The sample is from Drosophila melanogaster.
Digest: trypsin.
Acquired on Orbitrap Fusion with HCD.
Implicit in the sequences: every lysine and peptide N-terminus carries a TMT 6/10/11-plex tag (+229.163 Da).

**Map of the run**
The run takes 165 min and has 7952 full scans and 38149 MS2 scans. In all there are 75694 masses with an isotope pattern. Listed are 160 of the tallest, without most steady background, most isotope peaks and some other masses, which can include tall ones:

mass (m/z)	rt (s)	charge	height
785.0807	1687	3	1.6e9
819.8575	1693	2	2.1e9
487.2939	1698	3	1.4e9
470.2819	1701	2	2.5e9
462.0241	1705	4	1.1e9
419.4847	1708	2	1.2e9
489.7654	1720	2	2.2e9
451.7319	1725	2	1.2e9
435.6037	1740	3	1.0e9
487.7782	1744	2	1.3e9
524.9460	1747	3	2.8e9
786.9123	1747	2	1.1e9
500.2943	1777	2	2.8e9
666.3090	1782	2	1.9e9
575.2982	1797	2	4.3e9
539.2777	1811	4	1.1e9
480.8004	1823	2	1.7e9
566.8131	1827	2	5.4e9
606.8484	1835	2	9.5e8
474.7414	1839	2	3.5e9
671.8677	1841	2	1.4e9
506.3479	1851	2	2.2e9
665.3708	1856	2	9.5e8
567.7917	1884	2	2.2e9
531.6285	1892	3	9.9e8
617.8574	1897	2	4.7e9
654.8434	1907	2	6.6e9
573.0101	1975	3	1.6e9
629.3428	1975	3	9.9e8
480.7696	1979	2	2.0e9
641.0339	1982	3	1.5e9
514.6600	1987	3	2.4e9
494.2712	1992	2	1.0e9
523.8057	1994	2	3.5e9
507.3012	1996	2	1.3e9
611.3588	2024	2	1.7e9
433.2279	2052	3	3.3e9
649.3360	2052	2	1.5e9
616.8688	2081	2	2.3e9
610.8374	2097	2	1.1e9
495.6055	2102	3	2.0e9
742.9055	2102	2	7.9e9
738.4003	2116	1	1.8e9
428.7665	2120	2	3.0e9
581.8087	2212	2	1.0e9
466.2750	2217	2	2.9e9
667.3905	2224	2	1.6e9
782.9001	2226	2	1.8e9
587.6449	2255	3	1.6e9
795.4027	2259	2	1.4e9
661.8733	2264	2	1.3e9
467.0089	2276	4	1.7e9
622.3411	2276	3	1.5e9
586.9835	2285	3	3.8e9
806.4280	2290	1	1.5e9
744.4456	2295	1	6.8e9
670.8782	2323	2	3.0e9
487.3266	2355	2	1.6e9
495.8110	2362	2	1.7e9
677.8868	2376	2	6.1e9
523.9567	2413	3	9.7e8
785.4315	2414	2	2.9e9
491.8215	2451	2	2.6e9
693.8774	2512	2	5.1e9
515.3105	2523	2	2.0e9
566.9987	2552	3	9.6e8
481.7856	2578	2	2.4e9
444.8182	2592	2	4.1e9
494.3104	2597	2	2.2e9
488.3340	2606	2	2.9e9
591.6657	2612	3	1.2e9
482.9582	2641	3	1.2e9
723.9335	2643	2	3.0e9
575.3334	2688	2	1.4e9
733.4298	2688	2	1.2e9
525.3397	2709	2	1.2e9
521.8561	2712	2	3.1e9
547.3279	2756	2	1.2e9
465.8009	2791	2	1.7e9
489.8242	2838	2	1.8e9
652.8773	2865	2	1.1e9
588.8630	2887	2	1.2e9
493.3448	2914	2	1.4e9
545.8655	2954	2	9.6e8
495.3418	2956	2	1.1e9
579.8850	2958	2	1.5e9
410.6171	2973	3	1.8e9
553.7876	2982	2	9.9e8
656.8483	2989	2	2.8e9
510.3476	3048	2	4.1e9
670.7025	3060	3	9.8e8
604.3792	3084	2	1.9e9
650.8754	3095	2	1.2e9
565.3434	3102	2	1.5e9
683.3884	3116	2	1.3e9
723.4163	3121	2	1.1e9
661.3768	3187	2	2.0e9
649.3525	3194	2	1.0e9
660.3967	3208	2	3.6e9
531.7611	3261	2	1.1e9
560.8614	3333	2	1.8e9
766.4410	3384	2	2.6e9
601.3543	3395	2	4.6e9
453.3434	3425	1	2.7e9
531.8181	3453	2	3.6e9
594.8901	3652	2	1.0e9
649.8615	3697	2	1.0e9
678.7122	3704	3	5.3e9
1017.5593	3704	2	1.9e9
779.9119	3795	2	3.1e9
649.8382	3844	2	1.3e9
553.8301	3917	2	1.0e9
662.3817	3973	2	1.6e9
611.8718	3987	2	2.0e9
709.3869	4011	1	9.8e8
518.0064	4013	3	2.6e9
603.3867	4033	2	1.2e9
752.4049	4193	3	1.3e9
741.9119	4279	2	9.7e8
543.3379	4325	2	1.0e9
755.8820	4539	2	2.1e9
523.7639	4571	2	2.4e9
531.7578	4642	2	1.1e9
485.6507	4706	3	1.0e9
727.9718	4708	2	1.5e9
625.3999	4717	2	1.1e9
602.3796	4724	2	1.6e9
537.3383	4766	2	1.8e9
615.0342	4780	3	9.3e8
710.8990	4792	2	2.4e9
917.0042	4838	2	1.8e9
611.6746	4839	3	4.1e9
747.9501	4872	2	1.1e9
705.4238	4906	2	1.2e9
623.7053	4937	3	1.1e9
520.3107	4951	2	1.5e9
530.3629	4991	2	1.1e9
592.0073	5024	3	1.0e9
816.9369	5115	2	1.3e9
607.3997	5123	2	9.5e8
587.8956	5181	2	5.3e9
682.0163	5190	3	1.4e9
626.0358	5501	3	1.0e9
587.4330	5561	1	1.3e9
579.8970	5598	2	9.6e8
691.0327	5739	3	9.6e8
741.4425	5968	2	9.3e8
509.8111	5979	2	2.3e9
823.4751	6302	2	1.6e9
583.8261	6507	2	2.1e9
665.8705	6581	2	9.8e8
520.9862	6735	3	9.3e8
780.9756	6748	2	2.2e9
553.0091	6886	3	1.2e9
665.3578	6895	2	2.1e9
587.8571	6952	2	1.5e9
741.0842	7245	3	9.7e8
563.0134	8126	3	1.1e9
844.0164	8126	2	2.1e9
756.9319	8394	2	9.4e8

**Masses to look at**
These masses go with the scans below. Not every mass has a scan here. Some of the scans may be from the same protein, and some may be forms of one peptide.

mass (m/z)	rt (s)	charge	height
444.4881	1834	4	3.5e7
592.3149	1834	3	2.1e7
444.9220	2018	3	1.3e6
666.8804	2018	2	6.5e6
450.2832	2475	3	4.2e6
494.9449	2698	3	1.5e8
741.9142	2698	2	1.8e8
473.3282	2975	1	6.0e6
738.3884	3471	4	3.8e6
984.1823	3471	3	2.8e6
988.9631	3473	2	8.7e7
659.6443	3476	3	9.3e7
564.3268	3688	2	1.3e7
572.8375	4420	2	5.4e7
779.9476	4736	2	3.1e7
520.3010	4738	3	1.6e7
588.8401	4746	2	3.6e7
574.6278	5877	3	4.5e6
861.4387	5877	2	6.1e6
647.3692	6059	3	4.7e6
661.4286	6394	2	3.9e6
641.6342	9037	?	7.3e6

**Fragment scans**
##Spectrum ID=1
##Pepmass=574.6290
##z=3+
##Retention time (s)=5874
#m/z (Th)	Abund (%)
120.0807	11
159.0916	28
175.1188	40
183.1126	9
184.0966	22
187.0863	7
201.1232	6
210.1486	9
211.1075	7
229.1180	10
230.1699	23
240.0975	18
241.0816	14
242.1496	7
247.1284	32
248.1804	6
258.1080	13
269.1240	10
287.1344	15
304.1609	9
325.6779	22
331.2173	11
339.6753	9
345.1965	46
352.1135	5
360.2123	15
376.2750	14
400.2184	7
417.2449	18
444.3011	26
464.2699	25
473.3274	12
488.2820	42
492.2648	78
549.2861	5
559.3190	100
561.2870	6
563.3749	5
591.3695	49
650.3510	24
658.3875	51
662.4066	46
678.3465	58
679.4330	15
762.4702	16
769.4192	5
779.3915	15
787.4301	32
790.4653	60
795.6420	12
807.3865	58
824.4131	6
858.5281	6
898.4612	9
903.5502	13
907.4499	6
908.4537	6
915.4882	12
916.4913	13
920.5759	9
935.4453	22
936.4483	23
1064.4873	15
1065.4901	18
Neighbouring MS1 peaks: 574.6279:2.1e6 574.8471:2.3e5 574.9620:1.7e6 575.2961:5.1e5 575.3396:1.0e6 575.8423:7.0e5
Sequence: DFWEQEVAAIER 0.99
Ions assigned:
F immonium 120.0807
W immonium 159.0916
y1 175.1188
int. EV-28 201.1232
int. EV-18 211.1075
int. EV 229.1180
tag ion 230.1699
int. EQ-18 240.0975
int. VAA 242.1496
int. EQ 258.1080
y2-17 287.1344
y2 304.1609
b1 345.1965
y3-17 400.2184
y3 417.2449
a2 464.2699
y4 488.2820
b2 492.2648
y5 559.3190
a3 650.3510
y6 658.3875
b3 678.3465
y7-18 769.4192
a4 779.3915
y7 787.4301
b4 807.3865
y8-17 898.4612
a5 907.4499
a5 M+1 908.4537
y8 915.4882
y8 M+1 916.4913
b5 935.4453
b5 M+1 936.4483
b6 1064.4873
b6 M+1 1065.4901

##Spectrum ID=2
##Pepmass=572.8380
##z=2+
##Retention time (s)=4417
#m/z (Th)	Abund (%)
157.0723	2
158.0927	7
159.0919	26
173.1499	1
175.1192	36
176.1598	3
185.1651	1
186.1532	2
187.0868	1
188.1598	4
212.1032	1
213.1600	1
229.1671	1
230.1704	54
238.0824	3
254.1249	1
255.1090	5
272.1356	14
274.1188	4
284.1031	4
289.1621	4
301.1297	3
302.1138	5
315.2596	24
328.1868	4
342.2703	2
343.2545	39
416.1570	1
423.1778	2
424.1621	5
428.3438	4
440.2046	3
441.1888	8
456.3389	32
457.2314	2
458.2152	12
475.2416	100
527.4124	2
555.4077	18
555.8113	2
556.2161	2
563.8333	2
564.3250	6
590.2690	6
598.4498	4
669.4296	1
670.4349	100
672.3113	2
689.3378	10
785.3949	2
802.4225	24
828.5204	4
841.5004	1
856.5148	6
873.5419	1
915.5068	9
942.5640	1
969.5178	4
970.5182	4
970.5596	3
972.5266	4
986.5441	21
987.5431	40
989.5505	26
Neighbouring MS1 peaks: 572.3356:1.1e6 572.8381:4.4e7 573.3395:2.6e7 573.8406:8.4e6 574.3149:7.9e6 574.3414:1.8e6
Sequence: IIVDWNR 0.99
Ions assigned:
y1-17 158.0927
W immonium 159.0919
y1 175.1192
int. IV-28 185.1651
int. IV 213.1600
tag ion 230.1704
y2-17 272.1356
int. DW-28 274.1188
y2 289.1621
int. WN 301.1297
int. DW 302.1138
a1 315.2596
int. IVD 328.1868
b1 343.2545
int. DWN 416.1570
a2 428.3438
b2 456.3389
y3-18 457.2314
y3-17 458.2152
y3 475.2416
a3 527.4124
b3 555.4077
precursor-18^2 563.8333
precursor-17^2 564.3250
y4 590.2690
b4 670.4349
y5-17 672.3113
y5 689.3378
y6-17 785.3949
y6 802.4225
a5 828.5204
b5 856.5148
a6 942.5640
b6 970.5596

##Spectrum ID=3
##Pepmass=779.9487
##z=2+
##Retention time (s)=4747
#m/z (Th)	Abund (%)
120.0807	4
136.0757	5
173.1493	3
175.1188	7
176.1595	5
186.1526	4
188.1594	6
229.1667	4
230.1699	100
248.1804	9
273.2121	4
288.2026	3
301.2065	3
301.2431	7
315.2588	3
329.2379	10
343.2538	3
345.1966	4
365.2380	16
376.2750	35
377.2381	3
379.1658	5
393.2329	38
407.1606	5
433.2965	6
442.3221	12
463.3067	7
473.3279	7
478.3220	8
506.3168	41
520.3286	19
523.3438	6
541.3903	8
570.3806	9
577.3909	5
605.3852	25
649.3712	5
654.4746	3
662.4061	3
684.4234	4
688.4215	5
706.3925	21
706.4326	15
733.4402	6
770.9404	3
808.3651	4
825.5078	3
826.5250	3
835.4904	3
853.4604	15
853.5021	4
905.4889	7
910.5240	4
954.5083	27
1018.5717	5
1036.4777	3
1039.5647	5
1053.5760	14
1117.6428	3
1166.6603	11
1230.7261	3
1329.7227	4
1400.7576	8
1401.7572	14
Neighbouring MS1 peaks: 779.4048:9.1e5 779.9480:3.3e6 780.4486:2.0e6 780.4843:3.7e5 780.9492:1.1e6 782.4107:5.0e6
Sequence: YLVTFGEGSK 0.99
Ions assigned:
F immonium 120.0807
Y immonium 136.0757
tag ion 230.1699
a1 365.2380
y1 376.2750
b1 393.2329
y2 463.3067
a2 478.3220
b2 506.3168
y3 520.3286
a3 577.3909
b3 605.3852
y4 649.3712
b4-18 688.4215
y5 706.3925
b4 706.4326
precursor-18^2 770.9404
a5 825.5078
b5-18 835.4904
y6 853.4604
b5 853.5021
b6 910.5240
y7 954.5083
b7 1039.5647
y8 1053.5760
y9 1166.6603

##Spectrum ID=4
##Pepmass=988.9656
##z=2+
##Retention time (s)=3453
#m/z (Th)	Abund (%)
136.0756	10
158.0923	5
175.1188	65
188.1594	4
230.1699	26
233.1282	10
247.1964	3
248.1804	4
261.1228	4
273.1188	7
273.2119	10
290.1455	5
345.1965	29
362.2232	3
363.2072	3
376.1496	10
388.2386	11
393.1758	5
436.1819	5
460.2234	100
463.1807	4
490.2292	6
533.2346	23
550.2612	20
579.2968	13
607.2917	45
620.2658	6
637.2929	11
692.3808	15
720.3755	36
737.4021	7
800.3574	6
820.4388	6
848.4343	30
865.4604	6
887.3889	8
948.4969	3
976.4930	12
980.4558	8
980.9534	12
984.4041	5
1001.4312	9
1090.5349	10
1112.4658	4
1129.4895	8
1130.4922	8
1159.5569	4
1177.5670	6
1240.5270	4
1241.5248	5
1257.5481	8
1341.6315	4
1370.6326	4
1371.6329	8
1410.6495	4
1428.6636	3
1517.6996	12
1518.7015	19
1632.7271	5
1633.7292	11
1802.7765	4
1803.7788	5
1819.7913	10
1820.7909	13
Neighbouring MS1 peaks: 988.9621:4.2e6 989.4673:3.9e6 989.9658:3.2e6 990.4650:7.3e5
Sequence: DDFLQQNSYSPYDR 0.99
Ions assigned:
Y immonium 136.0756
y1-17 158.0923
y1 175.1188
tag ion 230.1699
int. PY-28 233.1282
int. PY 261.1228
y2-17 273.1188
y2 290.1455
b1 345.1965
int. PYD 376.1496
y3-17 436.1819
b2 460.2234
int. SPYD 463.1807
y4-17 533.2346
y4 550.2612
a3 579.2968
b3 607.2917
y5-17 620.2658
y5 637.2929
a4 692.3808
b4 720.3755
y6 800.3574
a5 820.4388
b5 848.4343
y7 887.3889
a6 948.4969
b6 976.4930
precursor-17^2 980.4558
precursor-17^2 M+1 980.9534
y8-17 984.4041
y8 1001.4312
b7 1090.5349
y9-17 1112.4658
y9 1129.4895
y9 M+1 1130.4922
b8-18 1159.5569
b8 1177.5670
y10-17 1240.5270
y10-17 M+1 1241.5248
y10 1257.5481
y11 1370.6326
y12 1517.6996
y12 M+1 1518.7015
y13 1632.7271

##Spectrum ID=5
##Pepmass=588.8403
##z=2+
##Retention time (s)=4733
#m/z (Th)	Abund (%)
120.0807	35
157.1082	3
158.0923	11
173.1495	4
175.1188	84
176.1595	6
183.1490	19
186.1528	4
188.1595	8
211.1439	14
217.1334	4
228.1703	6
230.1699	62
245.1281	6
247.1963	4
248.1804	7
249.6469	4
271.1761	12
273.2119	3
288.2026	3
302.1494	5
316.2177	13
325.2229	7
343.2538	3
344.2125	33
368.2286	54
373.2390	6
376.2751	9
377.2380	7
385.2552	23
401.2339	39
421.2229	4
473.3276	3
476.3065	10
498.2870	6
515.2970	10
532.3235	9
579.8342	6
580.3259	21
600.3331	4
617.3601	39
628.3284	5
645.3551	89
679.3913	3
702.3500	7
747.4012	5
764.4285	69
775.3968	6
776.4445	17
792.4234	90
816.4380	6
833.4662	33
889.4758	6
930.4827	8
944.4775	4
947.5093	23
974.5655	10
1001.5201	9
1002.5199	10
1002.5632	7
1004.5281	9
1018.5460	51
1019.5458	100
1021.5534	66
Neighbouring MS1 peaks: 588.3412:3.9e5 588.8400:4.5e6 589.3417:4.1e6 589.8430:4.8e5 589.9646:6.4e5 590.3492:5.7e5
Sequence: NGPFFPLR 0.99
Ions assigned:
F immonium 120.0807
y1-18 157.1082
y1-17 158.0923
y1 175.1188
int. PL-28 183.1490
int. PL 211.1439
int. PF-28 217.1334
tag ion 230.1699
int. PF 245.1281
y2-17 271.1761
y2 288.2026
int. GPF 302.1494
a1 316.2177
b1 344.2125
y3-17 368.2286
a2 373.2390
y3 385.2552
b2 401.2339
b3 498.2870
y4-17 515.2970
y4 532.3235
precursor-18^2 579.8342
precursor-17^2 580.3259
a4 617.3601
b4-17 628.3284
b4 645.3551
y5 679.3913
a5 764.4285
b5-17 775.3968
y6 776.4445
b5 792.4234
y7-17 816.4380
y7 833.4662
b6 889.4758
a7 974.5655
b7 1002.5632

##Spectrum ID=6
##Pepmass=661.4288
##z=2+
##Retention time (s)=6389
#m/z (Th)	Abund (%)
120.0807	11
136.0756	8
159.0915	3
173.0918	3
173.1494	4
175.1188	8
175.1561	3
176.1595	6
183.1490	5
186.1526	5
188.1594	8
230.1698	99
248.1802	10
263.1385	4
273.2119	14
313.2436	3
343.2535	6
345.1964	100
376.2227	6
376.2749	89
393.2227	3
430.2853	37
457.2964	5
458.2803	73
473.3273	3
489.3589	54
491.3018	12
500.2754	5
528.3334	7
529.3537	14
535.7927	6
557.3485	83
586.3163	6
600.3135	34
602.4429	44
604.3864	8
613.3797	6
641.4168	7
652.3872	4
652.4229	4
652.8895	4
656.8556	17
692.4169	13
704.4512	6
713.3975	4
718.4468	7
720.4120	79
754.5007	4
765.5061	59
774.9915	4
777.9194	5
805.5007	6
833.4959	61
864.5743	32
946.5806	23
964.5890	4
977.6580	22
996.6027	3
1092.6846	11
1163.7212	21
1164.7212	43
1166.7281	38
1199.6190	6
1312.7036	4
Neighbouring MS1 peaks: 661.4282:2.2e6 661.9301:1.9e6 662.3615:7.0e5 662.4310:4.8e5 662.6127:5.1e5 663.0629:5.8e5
Sequence: DIVYLLK 0.99
Ions assigned:
Y immonium 136.0756
tag ion 230.1698
int. VY 263.1385
b1 345.1964
int. IVY 376.2227
y1 376.2749
a2 430.2853
b2 458.2803
y2 489.3589
a3 529.3537
b3 557.3485
y3 602.4429
precursor-18^2 652.4229
a4 692.4169
b4 720.4120
y4 765.5061
a5 805.5007
b5 833.4959
y5 864.5743
b6 946.5806
y6 977.6580

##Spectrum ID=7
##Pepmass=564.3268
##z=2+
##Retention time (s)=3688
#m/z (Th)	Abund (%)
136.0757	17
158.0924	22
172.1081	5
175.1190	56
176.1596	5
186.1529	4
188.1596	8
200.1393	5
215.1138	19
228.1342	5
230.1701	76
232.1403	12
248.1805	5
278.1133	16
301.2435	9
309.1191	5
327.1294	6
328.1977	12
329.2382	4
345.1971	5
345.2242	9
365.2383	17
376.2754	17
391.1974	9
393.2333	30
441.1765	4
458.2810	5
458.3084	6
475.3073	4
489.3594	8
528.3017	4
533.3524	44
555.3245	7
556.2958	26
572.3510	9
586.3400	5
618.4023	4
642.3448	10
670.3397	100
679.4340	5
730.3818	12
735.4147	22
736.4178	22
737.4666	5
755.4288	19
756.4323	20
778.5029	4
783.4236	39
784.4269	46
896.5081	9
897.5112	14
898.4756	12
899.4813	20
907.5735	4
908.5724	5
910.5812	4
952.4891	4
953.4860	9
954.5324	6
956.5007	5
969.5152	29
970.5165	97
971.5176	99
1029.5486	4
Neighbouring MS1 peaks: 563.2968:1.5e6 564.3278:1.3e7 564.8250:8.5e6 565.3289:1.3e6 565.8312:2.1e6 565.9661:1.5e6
Sequence: YYNILGR 0.99
Ions assigned:
Y immonium 136.0757
y1-17 158.0924
y1 175.1190
y2-17 215.1138
tag ion 230.1701
y2 232.1403
y3-17 328.1977
y3 345.2242
a1 365.2383
int. YNI 391.1974
b1 393.2333
y4 458.3084
a2 528.3017
precursor-18^2 555.3245
b2 556.2958
y5 572.3510
a3 642.3448
b3 670.3397
y6 735.4147
a4 755.4288
b4 783.4236
b5 896.5081

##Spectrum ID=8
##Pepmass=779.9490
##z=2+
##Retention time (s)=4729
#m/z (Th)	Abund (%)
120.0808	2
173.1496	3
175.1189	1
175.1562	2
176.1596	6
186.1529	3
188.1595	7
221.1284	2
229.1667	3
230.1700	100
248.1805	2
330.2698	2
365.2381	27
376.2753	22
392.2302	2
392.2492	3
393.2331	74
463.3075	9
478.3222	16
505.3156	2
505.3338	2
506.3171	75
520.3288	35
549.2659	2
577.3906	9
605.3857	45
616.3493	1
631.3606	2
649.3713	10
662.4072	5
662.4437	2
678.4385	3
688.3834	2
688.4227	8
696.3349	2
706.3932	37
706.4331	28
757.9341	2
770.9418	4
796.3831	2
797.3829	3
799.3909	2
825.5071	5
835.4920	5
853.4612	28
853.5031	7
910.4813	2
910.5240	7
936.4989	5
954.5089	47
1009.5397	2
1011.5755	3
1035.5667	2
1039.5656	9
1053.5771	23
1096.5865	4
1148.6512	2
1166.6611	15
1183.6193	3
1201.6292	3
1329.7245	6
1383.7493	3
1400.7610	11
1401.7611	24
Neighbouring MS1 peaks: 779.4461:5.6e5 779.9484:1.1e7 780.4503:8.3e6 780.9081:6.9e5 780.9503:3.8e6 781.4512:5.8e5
Same precursor as scan 3 and at about the same time. Recurring here: scan 3's y2, y3, y4, y5, y6, y7, y8 and y9.
Sequence: YLVTFGEGSK 0.99
Ions assigned:
F immonium 120.0808
tag ion 230.1700
a1 365.2381
y1 376.2753
b1 393.2331
y2 463.3075
a2 478.3222
b2 506.3171
y3 520.3288
a3 577.3906
b3 605.3857
y4-18 631.3606
y4 649.3713
a4 678.4385
y5-18 688.3834
b4-18 688.4227
y5 706.3932
b4 706.4331
precursor-18^2 770.9418
a5 825.5071
b5-18 835.4920
y6 853.4612
b5 853.5031
b6 910.5240
y7-18 936.4989
y7 954.5089
a7 1011.5755
y8-18 1035.5667
b7 1039.5656
y8 1053.5771
b8 1096.5865
y9-18 1148.6512
y9 1166.6611
b9 1183.6193

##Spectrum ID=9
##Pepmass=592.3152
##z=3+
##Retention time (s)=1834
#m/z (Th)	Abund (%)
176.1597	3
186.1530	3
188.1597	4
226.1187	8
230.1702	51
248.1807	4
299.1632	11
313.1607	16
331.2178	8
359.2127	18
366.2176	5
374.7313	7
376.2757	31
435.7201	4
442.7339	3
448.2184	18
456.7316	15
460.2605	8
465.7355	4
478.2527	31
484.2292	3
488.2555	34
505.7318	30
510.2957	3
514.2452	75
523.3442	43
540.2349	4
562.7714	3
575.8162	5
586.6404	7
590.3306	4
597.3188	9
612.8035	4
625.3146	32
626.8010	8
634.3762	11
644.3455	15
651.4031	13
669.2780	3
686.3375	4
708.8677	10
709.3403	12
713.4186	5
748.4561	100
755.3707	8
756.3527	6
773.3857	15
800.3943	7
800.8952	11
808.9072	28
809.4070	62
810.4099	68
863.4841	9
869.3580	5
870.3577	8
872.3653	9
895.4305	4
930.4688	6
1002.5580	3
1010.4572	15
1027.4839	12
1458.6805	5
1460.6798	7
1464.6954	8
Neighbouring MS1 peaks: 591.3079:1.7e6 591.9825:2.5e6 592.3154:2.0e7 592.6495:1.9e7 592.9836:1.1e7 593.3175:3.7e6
Sequence: EEHMRDPQFK 0.99
Ions assigned:
int. PQ 226.1187
tag ion 230.1702
b3^2 313.1607
a1 331.2178
b1 359.2127
y4-17^2 366.2176
y4^2 374.7313
y1 376.2757
b5-17^2 448.2184
b5^2 456.7316
a2 460.2605
b2 488.2555
b6-17^2 505.7318
y6^2 510.2957
b6^2 514.2452
y2 523.3442
int. HMRD 540.2349
b7^2 562.7714
y7^2 575.8162
precursor-17^3 586.6404
a3 597.3188
b3 625.3146
b8^2 626.8010
y3-17 634.3762
y8^2 644.3455
y3 651.4031
y9^2 708.8677
y4 748.4561
b4 756.3527
y5 863.4841
b5-17 895.4305
y6-17 1002.5580
b6-17 1010.4572
b6 1027.4839

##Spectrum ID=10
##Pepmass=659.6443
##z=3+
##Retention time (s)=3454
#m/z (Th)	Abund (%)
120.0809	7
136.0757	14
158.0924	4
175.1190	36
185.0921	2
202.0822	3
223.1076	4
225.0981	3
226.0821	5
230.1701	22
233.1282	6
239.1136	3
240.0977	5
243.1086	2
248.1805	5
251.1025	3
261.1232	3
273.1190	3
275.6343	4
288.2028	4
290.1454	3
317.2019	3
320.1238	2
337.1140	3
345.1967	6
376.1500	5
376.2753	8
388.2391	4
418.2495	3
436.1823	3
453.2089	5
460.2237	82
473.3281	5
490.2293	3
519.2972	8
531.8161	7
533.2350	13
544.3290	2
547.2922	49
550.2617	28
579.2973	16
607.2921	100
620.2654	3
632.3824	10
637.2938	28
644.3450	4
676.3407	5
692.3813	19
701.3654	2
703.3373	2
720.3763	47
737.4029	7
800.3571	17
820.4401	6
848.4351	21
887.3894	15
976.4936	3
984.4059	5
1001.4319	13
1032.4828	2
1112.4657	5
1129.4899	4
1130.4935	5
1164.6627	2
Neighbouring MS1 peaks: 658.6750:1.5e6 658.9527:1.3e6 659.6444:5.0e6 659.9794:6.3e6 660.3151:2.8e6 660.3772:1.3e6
The same neutral mass as scan 4, at another charge and at about the same time. The peaks in common include scan 4's y1, y2, y4, y5, y6, y7, y8 and y9.
Sequence: DDFLQQNSYSPYDR 0.99
Ions assigned:
F immonium 120.0809
Y immonium 136.0757
y1-17 158.0924
y1 175.1190
int. SP 185.0921
int. NS 202.0822
int. SY-28 223.1076
tag ion 230.1701
int. PY-28 233.1282
int. QN 243.1086
int. SY 251.1025
int. PY 261.1232
y2-17 273.1190
y4^2 275.6343
y2 290.1454
a1 317.2019
b1 345.1967
int. PYD 376.1500
y3-17 436.1823
y3 453.2089
b2 460.2237
y4-17 533.2350
y4 550.2617
a3 579.2973
b3 607.2921
y5-17 620.2654
y5 637.2938
a4 692.3813
b4 720.3763
y6 800.3571
a5 820.4401
b5 848.4351
y7 887.3894
b6 976.4936
y8-17 984.4059
y8 1001.4319
y9-17 1112.4657
y9 1129.4899
y9 M+1 1130.4935

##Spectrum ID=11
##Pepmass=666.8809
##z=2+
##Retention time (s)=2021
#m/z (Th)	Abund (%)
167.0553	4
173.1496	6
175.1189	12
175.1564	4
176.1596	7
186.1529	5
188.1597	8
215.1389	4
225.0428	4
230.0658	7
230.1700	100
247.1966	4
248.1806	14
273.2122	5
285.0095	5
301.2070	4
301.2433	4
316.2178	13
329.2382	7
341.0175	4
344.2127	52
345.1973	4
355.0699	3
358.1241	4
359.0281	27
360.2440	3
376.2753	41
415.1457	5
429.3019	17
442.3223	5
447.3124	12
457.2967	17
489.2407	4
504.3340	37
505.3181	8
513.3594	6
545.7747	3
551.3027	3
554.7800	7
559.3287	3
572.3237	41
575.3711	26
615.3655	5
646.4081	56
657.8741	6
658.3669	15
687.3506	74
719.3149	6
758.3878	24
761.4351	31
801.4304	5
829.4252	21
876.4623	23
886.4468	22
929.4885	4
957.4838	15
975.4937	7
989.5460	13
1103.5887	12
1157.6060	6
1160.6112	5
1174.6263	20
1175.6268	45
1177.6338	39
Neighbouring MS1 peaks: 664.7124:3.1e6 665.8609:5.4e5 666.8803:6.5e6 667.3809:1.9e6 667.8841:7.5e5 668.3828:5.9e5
Sequence: NIDDAAGAK 0.99
Ions assigned:
tag ion 230.1700
a1 316.2178
b1 344.2127
y1 376.2753
a2 429.3019
y2 447.3124
b2 457.2967
y3 504.3340
b3 572.3237
y4 575.3711
y5 646.4081
precursor-18^2 657.8741
precursor-17^2 658.3669
b4 687.3506
b5 758.3878
y6 761.4351
a6 801.4304
b6 829.4252
y7 876.4623
b7 886.4468
a8 929.4885
b8 957.4838
y8 989.5460

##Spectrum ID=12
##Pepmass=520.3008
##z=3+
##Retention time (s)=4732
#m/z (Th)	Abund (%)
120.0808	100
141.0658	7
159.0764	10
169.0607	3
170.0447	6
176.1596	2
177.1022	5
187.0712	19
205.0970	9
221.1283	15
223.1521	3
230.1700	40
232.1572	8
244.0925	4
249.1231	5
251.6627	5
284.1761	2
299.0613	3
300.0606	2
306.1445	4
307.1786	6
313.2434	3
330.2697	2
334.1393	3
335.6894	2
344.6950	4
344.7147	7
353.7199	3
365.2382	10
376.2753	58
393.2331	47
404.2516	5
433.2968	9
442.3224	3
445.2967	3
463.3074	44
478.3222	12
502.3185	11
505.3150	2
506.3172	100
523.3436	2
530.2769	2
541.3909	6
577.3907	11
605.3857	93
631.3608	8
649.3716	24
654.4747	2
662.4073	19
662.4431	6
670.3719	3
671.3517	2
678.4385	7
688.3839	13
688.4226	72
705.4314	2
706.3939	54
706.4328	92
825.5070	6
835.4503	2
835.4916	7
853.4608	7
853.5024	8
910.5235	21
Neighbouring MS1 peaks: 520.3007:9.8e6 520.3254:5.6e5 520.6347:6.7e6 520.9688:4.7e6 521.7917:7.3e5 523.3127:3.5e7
Same neutral mass as scan 3, at another charge and at about the same time. Shared peaks include scan 3's b4, b5, b6, y1, y2, y4, y5 and y6.
Sequence: YLVTFGEGSK 0.99
Ions assigned:
F immonium 120.0808
int. GE-28 159.0764
int. GE-18 169.0607
int. FG-28 177.1022
int. GE 187.0712
int. FG 205.0970
int. TF-28 221.1283
y2-18^2 223.1521
tag ion 230.1700
y2^2 232.1572
int. GEG 244.0925
int. TF 249.1231
y3-18^2 251.6627
int. TFG 306.1445
int. FGE 334.1393
y5-18^2 344.6950
a1 365.2382
y1 376.2753
b1 393.2331
y2-18 445.2967
y2 463.3074
a2 478.3222
y3-18 502.3185
b2 506.3172
a3 577.3907
b3 605.3857
y4-18 631.3608
y4 649.3716
a4 678.4385
y5-18 688.3839
b4-18 688.4226
y5 706.3939
b4 706.4328
a5 825.5070
y6-18 835.4503
b5-18 835.4916
y6 853.4608
b5 853.5024
b6 910.5235

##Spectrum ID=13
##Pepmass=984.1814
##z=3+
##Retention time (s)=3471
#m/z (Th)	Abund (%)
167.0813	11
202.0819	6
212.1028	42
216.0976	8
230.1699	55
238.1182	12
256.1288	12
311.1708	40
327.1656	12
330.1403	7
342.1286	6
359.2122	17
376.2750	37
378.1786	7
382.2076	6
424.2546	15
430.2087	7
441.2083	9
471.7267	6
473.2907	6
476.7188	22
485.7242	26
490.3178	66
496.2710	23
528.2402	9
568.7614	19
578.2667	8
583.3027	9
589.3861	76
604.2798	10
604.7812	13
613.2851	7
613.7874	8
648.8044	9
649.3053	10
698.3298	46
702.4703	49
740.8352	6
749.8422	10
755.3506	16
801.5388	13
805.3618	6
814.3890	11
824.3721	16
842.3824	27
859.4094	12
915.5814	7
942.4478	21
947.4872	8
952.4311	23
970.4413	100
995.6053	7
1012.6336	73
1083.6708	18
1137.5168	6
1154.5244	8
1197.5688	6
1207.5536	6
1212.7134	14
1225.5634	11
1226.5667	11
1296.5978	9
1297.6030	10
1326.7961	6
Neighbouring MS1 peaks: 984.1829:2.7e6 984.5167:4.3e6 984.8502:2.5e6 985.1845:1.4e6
Sequence: EHSDGSQPSAANSQLEAPNVIVNK 0.99
Ions assigned:
int. NS 202.0819
int. PN 212.1028
int. SQ 216.0976
tag ion 230.1699
int. PSA-18 238.1182
int. PSA 256.1288
int. PNV 311.1708
int. PSAA 327.1656
int. NSQ 330.1403
b1 359.2122
y1 376.2750
b5^2 378.1786
int. APNV 382.2076
int. PNVI 424.2546
int. PSAAN 441.2083
y2-17 473.2907
b7-18^2 476.7188
b7^2 485.7242
y2 490.3178
b2 496.2710
int. PSAANS 528.2402
b9-18^2 568.7614
b3 583.3027
y3 589.3861
b10-18^2 604.2798
b10-18^2 M+1 604.7812
b10^2 613.2851
b10^2 M+1 613.7874
b11^2 648.8044
b11^2 M+1 649.3053
b4 698.3298
y4 702.4703
b5 755.3506
y5 801.5388
a6 814.3890
b6-18 824.3721
b6 842.3824
y6 915.5814
a7 942.4478
b7-18 952.4311
b7 970.4413
y7-17 995.6053
y7 1012.6336
y8 1083.6708
b9 1154.5244
a10 1197.5688
b10-18 1207.5536
y9 1212.7134
b10 1225.5634
b10 M+1 1226.5667
b11 1296.5978
b11 M+1 1297.6030

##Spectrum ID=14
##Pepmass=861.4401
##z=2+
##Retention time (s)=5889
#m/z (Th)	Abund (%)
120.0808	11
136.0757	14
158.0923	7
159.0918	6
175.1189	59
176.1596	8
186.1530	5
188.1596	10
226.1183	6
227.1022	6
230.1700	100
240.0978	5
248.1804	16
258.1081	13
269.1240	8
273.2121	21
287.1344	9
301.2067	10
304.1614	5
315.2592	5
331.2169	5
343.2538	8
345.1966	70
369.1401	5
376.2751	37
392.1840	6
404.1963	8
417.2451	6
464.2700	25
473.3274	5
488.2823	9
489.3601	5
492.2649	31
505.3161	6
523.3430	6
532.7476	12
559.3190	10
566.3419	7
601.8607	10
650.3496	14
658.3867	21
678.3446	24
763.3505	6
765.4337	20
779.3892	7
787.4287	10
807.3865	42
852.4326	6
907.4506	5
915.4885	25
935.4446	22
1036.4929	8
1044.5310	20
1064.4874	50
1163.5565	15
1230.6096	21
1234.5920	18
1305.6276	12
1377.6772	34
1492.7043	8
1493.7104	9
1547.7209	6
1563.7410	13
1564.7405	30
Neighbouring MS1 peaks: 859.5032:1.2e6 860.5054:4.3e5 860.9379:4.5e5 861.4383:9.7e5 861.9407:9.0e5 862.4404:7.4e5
Same neutral mass as scan 1, at another charge and at about the same time. Shared peaks include that scan's y1, y2, y3, y4, y5, y6, y7 and y8.
Sequence: DFWEQEVAAIER 0.99
Ions assigned:
F immonium 120.0808
y1-17 158.0923
W immonium 159.0918
y1 175.1189
tag ion 230.1700
int. EQ-18 240.0978
int. EQ 258.1081
y2-17 287.1344
y2 304.1614
b1 345.1966
y3 417.2451
a2 464.2700
y4 488.2823
b2 492.2649
y5 559.3190
a3 650.3496
y6 658.3867
b3 678.3446
a4 779.3892
y7 787.4287
b4 807.3865
precursor-18^2 852.4326
a5 907.4506
y8 915.4885
b5 935.4446
a6 1036.4929
y9 1044.5310
b6 1064.4874
b7 1163.5565
y10 1230.6096
b8 1234.5920
b9 1305.6276
y11 1377.6772

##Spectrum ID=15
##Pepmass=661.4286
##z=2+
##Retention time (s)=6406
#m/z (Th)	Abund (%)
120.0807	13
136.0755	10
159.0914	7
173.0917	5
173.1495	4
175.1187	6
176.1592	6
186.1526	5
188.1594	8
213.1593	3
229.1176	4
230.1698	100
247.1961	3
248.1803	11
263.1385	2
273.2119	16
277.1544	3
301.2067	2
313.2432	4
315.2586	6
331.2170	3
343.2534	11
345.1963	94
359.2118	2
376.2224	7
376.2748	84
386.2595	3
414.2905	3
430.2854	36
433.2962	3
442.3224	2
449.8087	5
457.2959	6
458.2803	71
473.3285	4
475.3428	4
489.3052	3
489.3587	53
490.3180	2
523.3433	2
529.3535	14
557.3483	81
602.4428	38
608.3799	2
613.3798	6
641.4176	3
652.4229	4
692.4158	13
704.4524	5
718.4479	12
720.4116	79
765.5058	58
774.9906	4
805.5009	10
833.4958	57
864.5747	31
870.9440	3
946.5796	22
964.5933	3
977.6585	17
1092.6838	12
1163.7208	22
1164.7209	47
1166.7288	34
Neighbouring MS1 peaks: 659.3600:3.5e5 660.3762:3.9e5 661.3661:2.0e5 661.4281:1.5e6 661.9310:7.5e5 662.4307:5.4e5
Same precursor as scan 6 and at about the same time. The peaks in common include scan 6's b5, b6, y1, y2, y3, y4, y5 and y6.
Sequence: DIVYLLK 0.99
Ions assigned:
Y immonium 136.0755
int. IV 213.1593
tag ion 230.1698
int. VY 263.1385
int. YL 277.1544
b1 345.1963
int. IVY 376.2224
y1 376.2748
a2 430.2854
b2 458.2803
int. IVYL 489.3052
y2 489.3587
a3 529.3535
b3 557.3483
y3 602.4428
precursor-18^2 652.4229
a4 692.4158
b4 720.4116
y4 765.5058
a5 805.5009
b5 833.4958
y5 864.5747
b6 946.5796
y6 977.6585

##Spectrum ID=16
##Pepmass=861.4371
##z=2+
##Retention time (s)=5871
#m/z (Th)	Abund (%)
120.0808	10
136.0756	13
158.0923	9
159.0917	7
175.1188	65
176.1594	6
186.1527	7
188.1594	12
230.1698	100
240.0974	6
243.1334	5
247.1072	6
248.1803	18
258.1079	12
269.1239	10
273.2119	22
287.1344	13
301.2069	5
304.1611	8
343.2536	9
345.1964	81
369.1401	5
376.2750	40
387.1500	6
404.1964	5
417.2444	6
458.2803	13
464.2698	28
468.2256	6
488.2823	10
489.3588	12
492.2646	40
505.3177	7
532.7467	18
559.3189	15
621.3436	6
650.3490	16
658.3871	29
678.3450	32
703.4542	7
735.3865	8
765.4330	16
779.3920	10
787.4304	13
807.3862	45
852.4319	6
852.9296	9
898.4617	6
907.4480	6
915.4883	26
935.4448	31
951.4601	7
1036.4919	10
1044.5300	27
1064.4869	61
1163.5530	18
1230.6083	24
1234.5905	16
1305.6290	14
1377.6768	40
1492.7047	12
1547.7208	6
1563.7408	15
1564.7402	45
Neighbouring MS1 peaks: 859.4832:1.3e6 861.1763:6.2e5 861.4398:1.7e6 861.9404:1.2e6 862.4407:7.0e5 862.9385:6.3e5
Same neutral mass as scan 1, in a different charge state and at about the same time. The peaks in common include that scan's y1, y2, y3, y4, y5, y6, y7 and y8.
Sequence: DFWEQEVAAIER 0.99
Ions assigned:
F immonium 120.0808
y1-17 158.0923
W immonium 159.0917
y1 175.1188
tag ion 230.1698
int. EQ-18 240.0974
int. IE 243.1334
int. EQ 258.1079
y2-17 287.1344
y2 304.1611
b1 345.1964
int. EQE-18 369.1401
int. EQE 387.1500
y3 417.2444
a2 464.2698
y4 488.2823
b2 492.2646
y5 559.3189
a3 650.3490
y6 658.3871
b3 678.3450
a4 779.3920
y7 787.4304
b4 807.3862
precursor-18^2 852.4319
precursor-17^2 852.9296
y8-17 898.4617
a5 907.4480
y8 915.4883
b5 935.4448
a6 1036.4919
y9 1044.5300
b6 1064.4869
b7 1163.5530
y10 1230.6083
b8 1234.5905
b9 1305.6290
y11 1377.6768

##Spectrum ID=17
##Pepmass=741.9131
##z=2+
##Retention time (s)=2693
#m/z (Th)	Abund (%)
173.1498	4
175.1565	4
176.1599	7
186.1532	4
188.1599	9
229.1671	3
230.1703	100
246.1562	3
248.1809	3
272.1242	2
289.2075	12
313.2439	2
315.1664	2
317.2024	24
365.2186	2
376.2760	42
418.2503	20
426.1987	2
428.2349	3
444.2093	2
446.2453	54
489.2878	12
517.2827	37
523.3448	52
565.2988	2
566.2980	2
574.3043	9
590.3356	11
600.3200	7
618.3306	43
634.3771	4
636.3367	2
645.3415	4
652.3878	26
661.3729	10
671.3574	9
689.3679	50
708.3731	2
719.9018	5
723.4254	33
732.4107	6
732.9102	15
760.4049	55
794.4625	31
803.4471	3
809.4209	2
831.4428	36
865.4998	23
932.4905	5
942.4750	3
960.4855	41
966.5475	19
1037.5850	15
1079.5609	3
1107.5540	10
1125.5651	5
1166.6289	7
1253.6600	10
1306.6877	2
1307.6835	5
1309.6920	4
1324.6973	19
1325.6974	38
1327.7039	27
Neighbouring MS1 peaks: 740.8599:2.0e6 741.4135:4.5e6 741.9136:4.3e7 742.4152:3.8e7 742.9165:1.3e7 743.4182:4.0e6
Sequence: SEATAAAEFK 0.99
Ions assigned:
tag ion 230.1703
int. AAE 272.1242
a1 289.2075
int. ATAA 315.1664
b1 317.2024
y1 376.2760
a2 418.2503
b2-18 428.2349
b2 446.2453
a3 489.2878
b3 517.2827
y2 523.3448
a4 590.3356
b4-18 600.3200
b4 618.3306
y3-18 634.3771
y3 652.3878
a5 661.3729
b5-18 671.3574
b5 689.3679
y4 723.4254
a6 732.4107
precursor-18^2 732.9102
b6 760.4049
y5 794.4625
a7 803.4471
b7 831.4428
y6 865.4998
a8 932.4905
b8-18 942.4750
b8 960.4855
y7 966.5475
y8 1037.5850
a9 1079.5609
b9 1107.5540
y9 1166.6289

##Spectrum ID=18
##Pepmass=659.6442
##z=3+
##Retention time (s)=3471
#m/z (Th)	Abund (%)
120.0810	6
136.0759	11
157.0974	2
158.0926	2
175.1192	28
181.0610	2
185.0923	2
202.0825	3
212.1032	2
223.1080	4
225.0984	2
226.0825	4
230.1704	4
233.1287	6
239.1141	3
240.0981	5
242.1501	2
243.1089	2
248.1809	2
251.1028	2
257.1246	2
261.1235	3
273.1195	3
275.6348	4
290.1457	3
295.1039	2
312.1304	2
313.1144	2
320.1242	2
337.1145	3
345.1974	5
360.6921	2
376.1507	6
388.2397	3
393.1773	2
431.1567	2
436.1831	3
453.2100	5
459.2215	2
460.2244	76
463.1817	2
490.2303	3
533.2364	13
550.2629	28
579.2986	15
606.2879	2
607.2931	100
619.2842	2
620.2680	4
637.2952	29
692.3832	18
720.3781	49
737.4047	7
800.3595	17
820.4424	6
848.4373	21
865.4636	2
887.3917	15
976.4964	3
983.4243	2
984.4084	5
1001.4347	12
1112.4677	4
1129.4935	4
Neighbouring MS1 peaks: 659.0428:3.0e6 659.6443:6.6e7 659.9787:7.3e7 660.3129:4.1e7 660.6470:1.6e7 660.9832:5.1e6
The same precursor as scan 10 and at about the same time. Recurring here: that scan's y3, y4, y4^2, y5, y6, y7, y8 and y9.
Sequence: DDFLQQNSYSPYDR 0.99
Ions assigned:
F immonium 120.0810
Y immonium 136.0759
int. SP-28 157.0974
y1-17 158.0926
y1 175.1192
int. SP 185.0923
int. NS 202.0825
int. SY-28 223.1080
tag ion 230.1704
int. PY-28 233.1287
int. LQ 242.1501
int. QN 243.1089
int. SY 251.1028
int. QQ 257.1246
int. PY 261.1235
y2-17 273.1195
y4^2 275.6348
y2 290.1457
b1 345.1974
int. PYD 376.1507
y3-17 436.1831
y3 453.2100
b2 460.2244
int. SPYD 463.1817
y4-17 533.2364
y4 550.2629
a3 579.2986
b3 607.2931
y5-18 619.2842
y5-17 620.2680
y5 637.2952
a4 692.3832
b4 720.3781
y6 800.3595
a5 820.4424
b5 848.4373
y7 887.3917
b6 976.4964
y8-18 983.4243
y8-17 984.4084
y8 1001.4347
y9-17 1112.4677
y9 1129.4935

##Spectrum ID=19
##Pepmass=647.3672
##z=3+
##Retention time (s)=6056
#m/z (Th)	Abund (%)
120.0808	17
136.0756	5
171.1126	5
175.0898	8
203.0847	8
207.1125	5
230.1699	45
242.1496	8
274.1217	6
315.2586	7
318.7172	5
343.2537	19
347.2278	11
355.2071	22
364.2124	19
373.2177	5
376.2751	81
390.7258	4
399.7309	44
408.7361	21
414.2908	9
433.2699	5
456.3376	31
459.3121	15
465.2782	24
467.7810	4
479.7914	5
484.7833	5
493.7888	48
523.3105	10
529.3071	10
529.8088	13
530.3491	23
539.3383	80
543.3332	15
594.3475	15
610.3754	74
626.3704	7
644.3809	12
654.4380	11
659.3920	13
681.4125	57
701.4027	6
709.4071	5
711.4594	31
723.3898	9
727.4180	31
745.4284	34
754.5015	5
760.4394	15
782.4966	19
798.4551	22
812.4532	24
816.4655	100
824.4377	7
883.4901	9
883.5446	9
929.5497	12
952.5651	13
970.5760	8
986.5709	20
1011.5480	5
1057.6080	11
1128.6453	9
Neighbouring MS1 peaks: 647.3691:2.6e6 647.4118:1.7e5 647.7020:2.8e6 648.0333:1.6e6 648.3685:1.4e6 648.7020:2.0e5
Sequence: IAETTALGAAMAAYK 0.99
Ions assigned:
Y immonium 136.0756
int. LG 171.1126
int. AM-28 175.0898
int. AM 203.0847
tag ion 230.1699
int. ALG 242.1496
int. AAM 274.1217
a1 315.2586
b1 343.2537
y1 376.2751
b2 414.2908
y2 539.3383
b3 543.3332
y3 610.3754
b4-18 626.3704
b4 644.3809
y4 681.4125
b5-18 727.4180
b5 745.4284
b6-18 798.4551
y5 812.4532
b6 816.4655
y6 883.4901
b7 929.5497
b8 986.5709
y8 1011.5480
b9 1057.6080
b10 1128.6453

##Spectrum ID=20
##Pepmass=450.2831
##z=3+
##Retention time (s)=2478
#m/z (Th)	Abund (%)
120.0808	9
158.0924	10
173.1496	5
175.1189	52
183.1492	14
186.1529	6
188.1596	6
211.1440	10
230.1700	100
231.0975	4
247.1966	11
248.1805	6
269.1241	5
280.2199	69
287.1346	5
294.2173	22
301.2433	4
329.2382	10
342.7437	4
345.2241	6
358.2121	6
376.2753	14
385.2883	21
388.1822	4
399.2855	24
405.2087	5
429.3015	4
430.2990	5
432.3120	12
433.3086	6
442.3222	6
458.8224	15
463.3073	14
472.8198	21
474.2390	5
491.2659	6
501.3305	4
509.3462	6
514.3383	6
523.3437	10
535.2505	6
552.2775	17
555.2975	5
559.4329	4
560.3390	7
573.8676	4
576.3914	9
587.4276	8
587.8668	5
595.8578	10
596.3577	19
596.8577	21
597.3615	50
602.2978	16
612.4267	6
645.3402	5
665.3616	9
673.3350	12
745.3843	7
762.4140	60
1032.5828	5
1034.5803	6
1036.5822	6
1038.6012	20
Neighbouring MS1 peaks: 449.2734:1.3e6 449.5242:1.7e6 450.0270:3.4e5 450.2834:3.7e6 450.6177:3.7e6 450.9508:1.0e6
Sequence: KPIFTER 0.99
Ions assigned:
F immonium 120.0808
y1-17 158.0924
y1 175.1189
tag ion 230.1700
y2-17 287.1346
b1^2 294.2173
b2^2 342.7437
int. PIF 358.2121
y3-17 388.1822
b3^2 399.2855
y3 405.2087
b4^2 472.8198
b5-18^2 514.3383
b5^2 523.3437
y4-17 535.2505
y4 552.2775
a1 559.4329
b1 587.4276
b6^2 587.8668
y5 665.3616
y6-17 745.3843
y6 762.4140

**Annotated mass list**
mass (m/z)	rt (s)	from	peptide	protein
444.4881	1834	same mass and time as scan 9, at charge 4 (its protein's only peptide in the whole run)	EEHMRDPQFK	CG8475 (rests on one peptide)
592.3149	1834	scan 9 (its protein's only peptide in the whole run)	EEHMRDPQFK	CG8475 (rests on one peptide)
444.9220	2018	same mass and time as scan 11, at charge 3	NIDDAAGAK	vers
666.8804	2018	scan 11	NIDDAAGAK	vers
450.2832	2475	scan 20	KPIFTER	plx
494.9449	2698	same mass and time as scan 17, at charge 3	SEATAAAEFK	Pepck2
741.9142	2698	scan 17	SEATAAAEFK	Pepck2
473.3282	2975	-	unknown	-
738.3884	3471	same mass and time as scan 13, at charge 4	EHSDGSQPSAANSQLEAPNVIVNK	plx
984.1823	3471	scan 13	EHSDGSQPSAANSQLEAPNVIVNK	plx
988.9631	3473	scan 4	DDFLQQNSYSPYDR	Vha68-1
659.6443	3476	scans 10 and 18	DDFLQQNSYSPYDR	Vha68-1
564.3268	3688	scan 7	YYNILGR	Cont
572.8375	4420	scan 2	IIVDWNR	Cont
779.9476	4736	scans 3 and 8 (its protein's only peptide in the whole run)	YLVTFGEGSK	Pfas (rests on one peptide)
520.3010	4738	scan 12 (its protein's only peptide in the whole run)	YLVTFGEGSK	Pfas (rests on one peptide)
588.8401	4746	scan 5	NGPFFPLR	Cont
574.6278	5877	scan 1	DFWEQEVAAIER	Pepck2
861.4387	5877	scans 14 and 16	DFWEQEVAAIER	Pepck2
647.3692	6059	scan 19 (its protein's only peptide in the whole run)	IAETTALGAAMAAYK	Gk1 (rests on one peptide)
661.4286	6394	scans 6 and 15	DIVYLLK	vers
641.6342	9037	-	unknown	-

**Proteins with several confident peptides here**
- Scans 1, 14, 16 and 17: 2 peptides of Phosphoenolpyruvate carboxykinase [GTP] (Pepck2, Q7JXB5). These scans cover residues 480-489 and 599-610 of its 638 residues.
- Scans 2, 5 and 7: 3 peptides of Contactin (Cont, Q9VN14). These scans cover residues 552-559, 901-907 and 976-982 of its 1390 residues.
- Scans 6, 11 and 15: 2 peptides of LD20590p (vers, Q9VTT2). These scans cover residues 5-13 and 381-387 of its 391 residues.
- Scans 13 and 20: 2 peptides of Pollux protein (plx, Q9TY11). These scans cover residues 252-275 and 1111-1117 of its 1379 residues.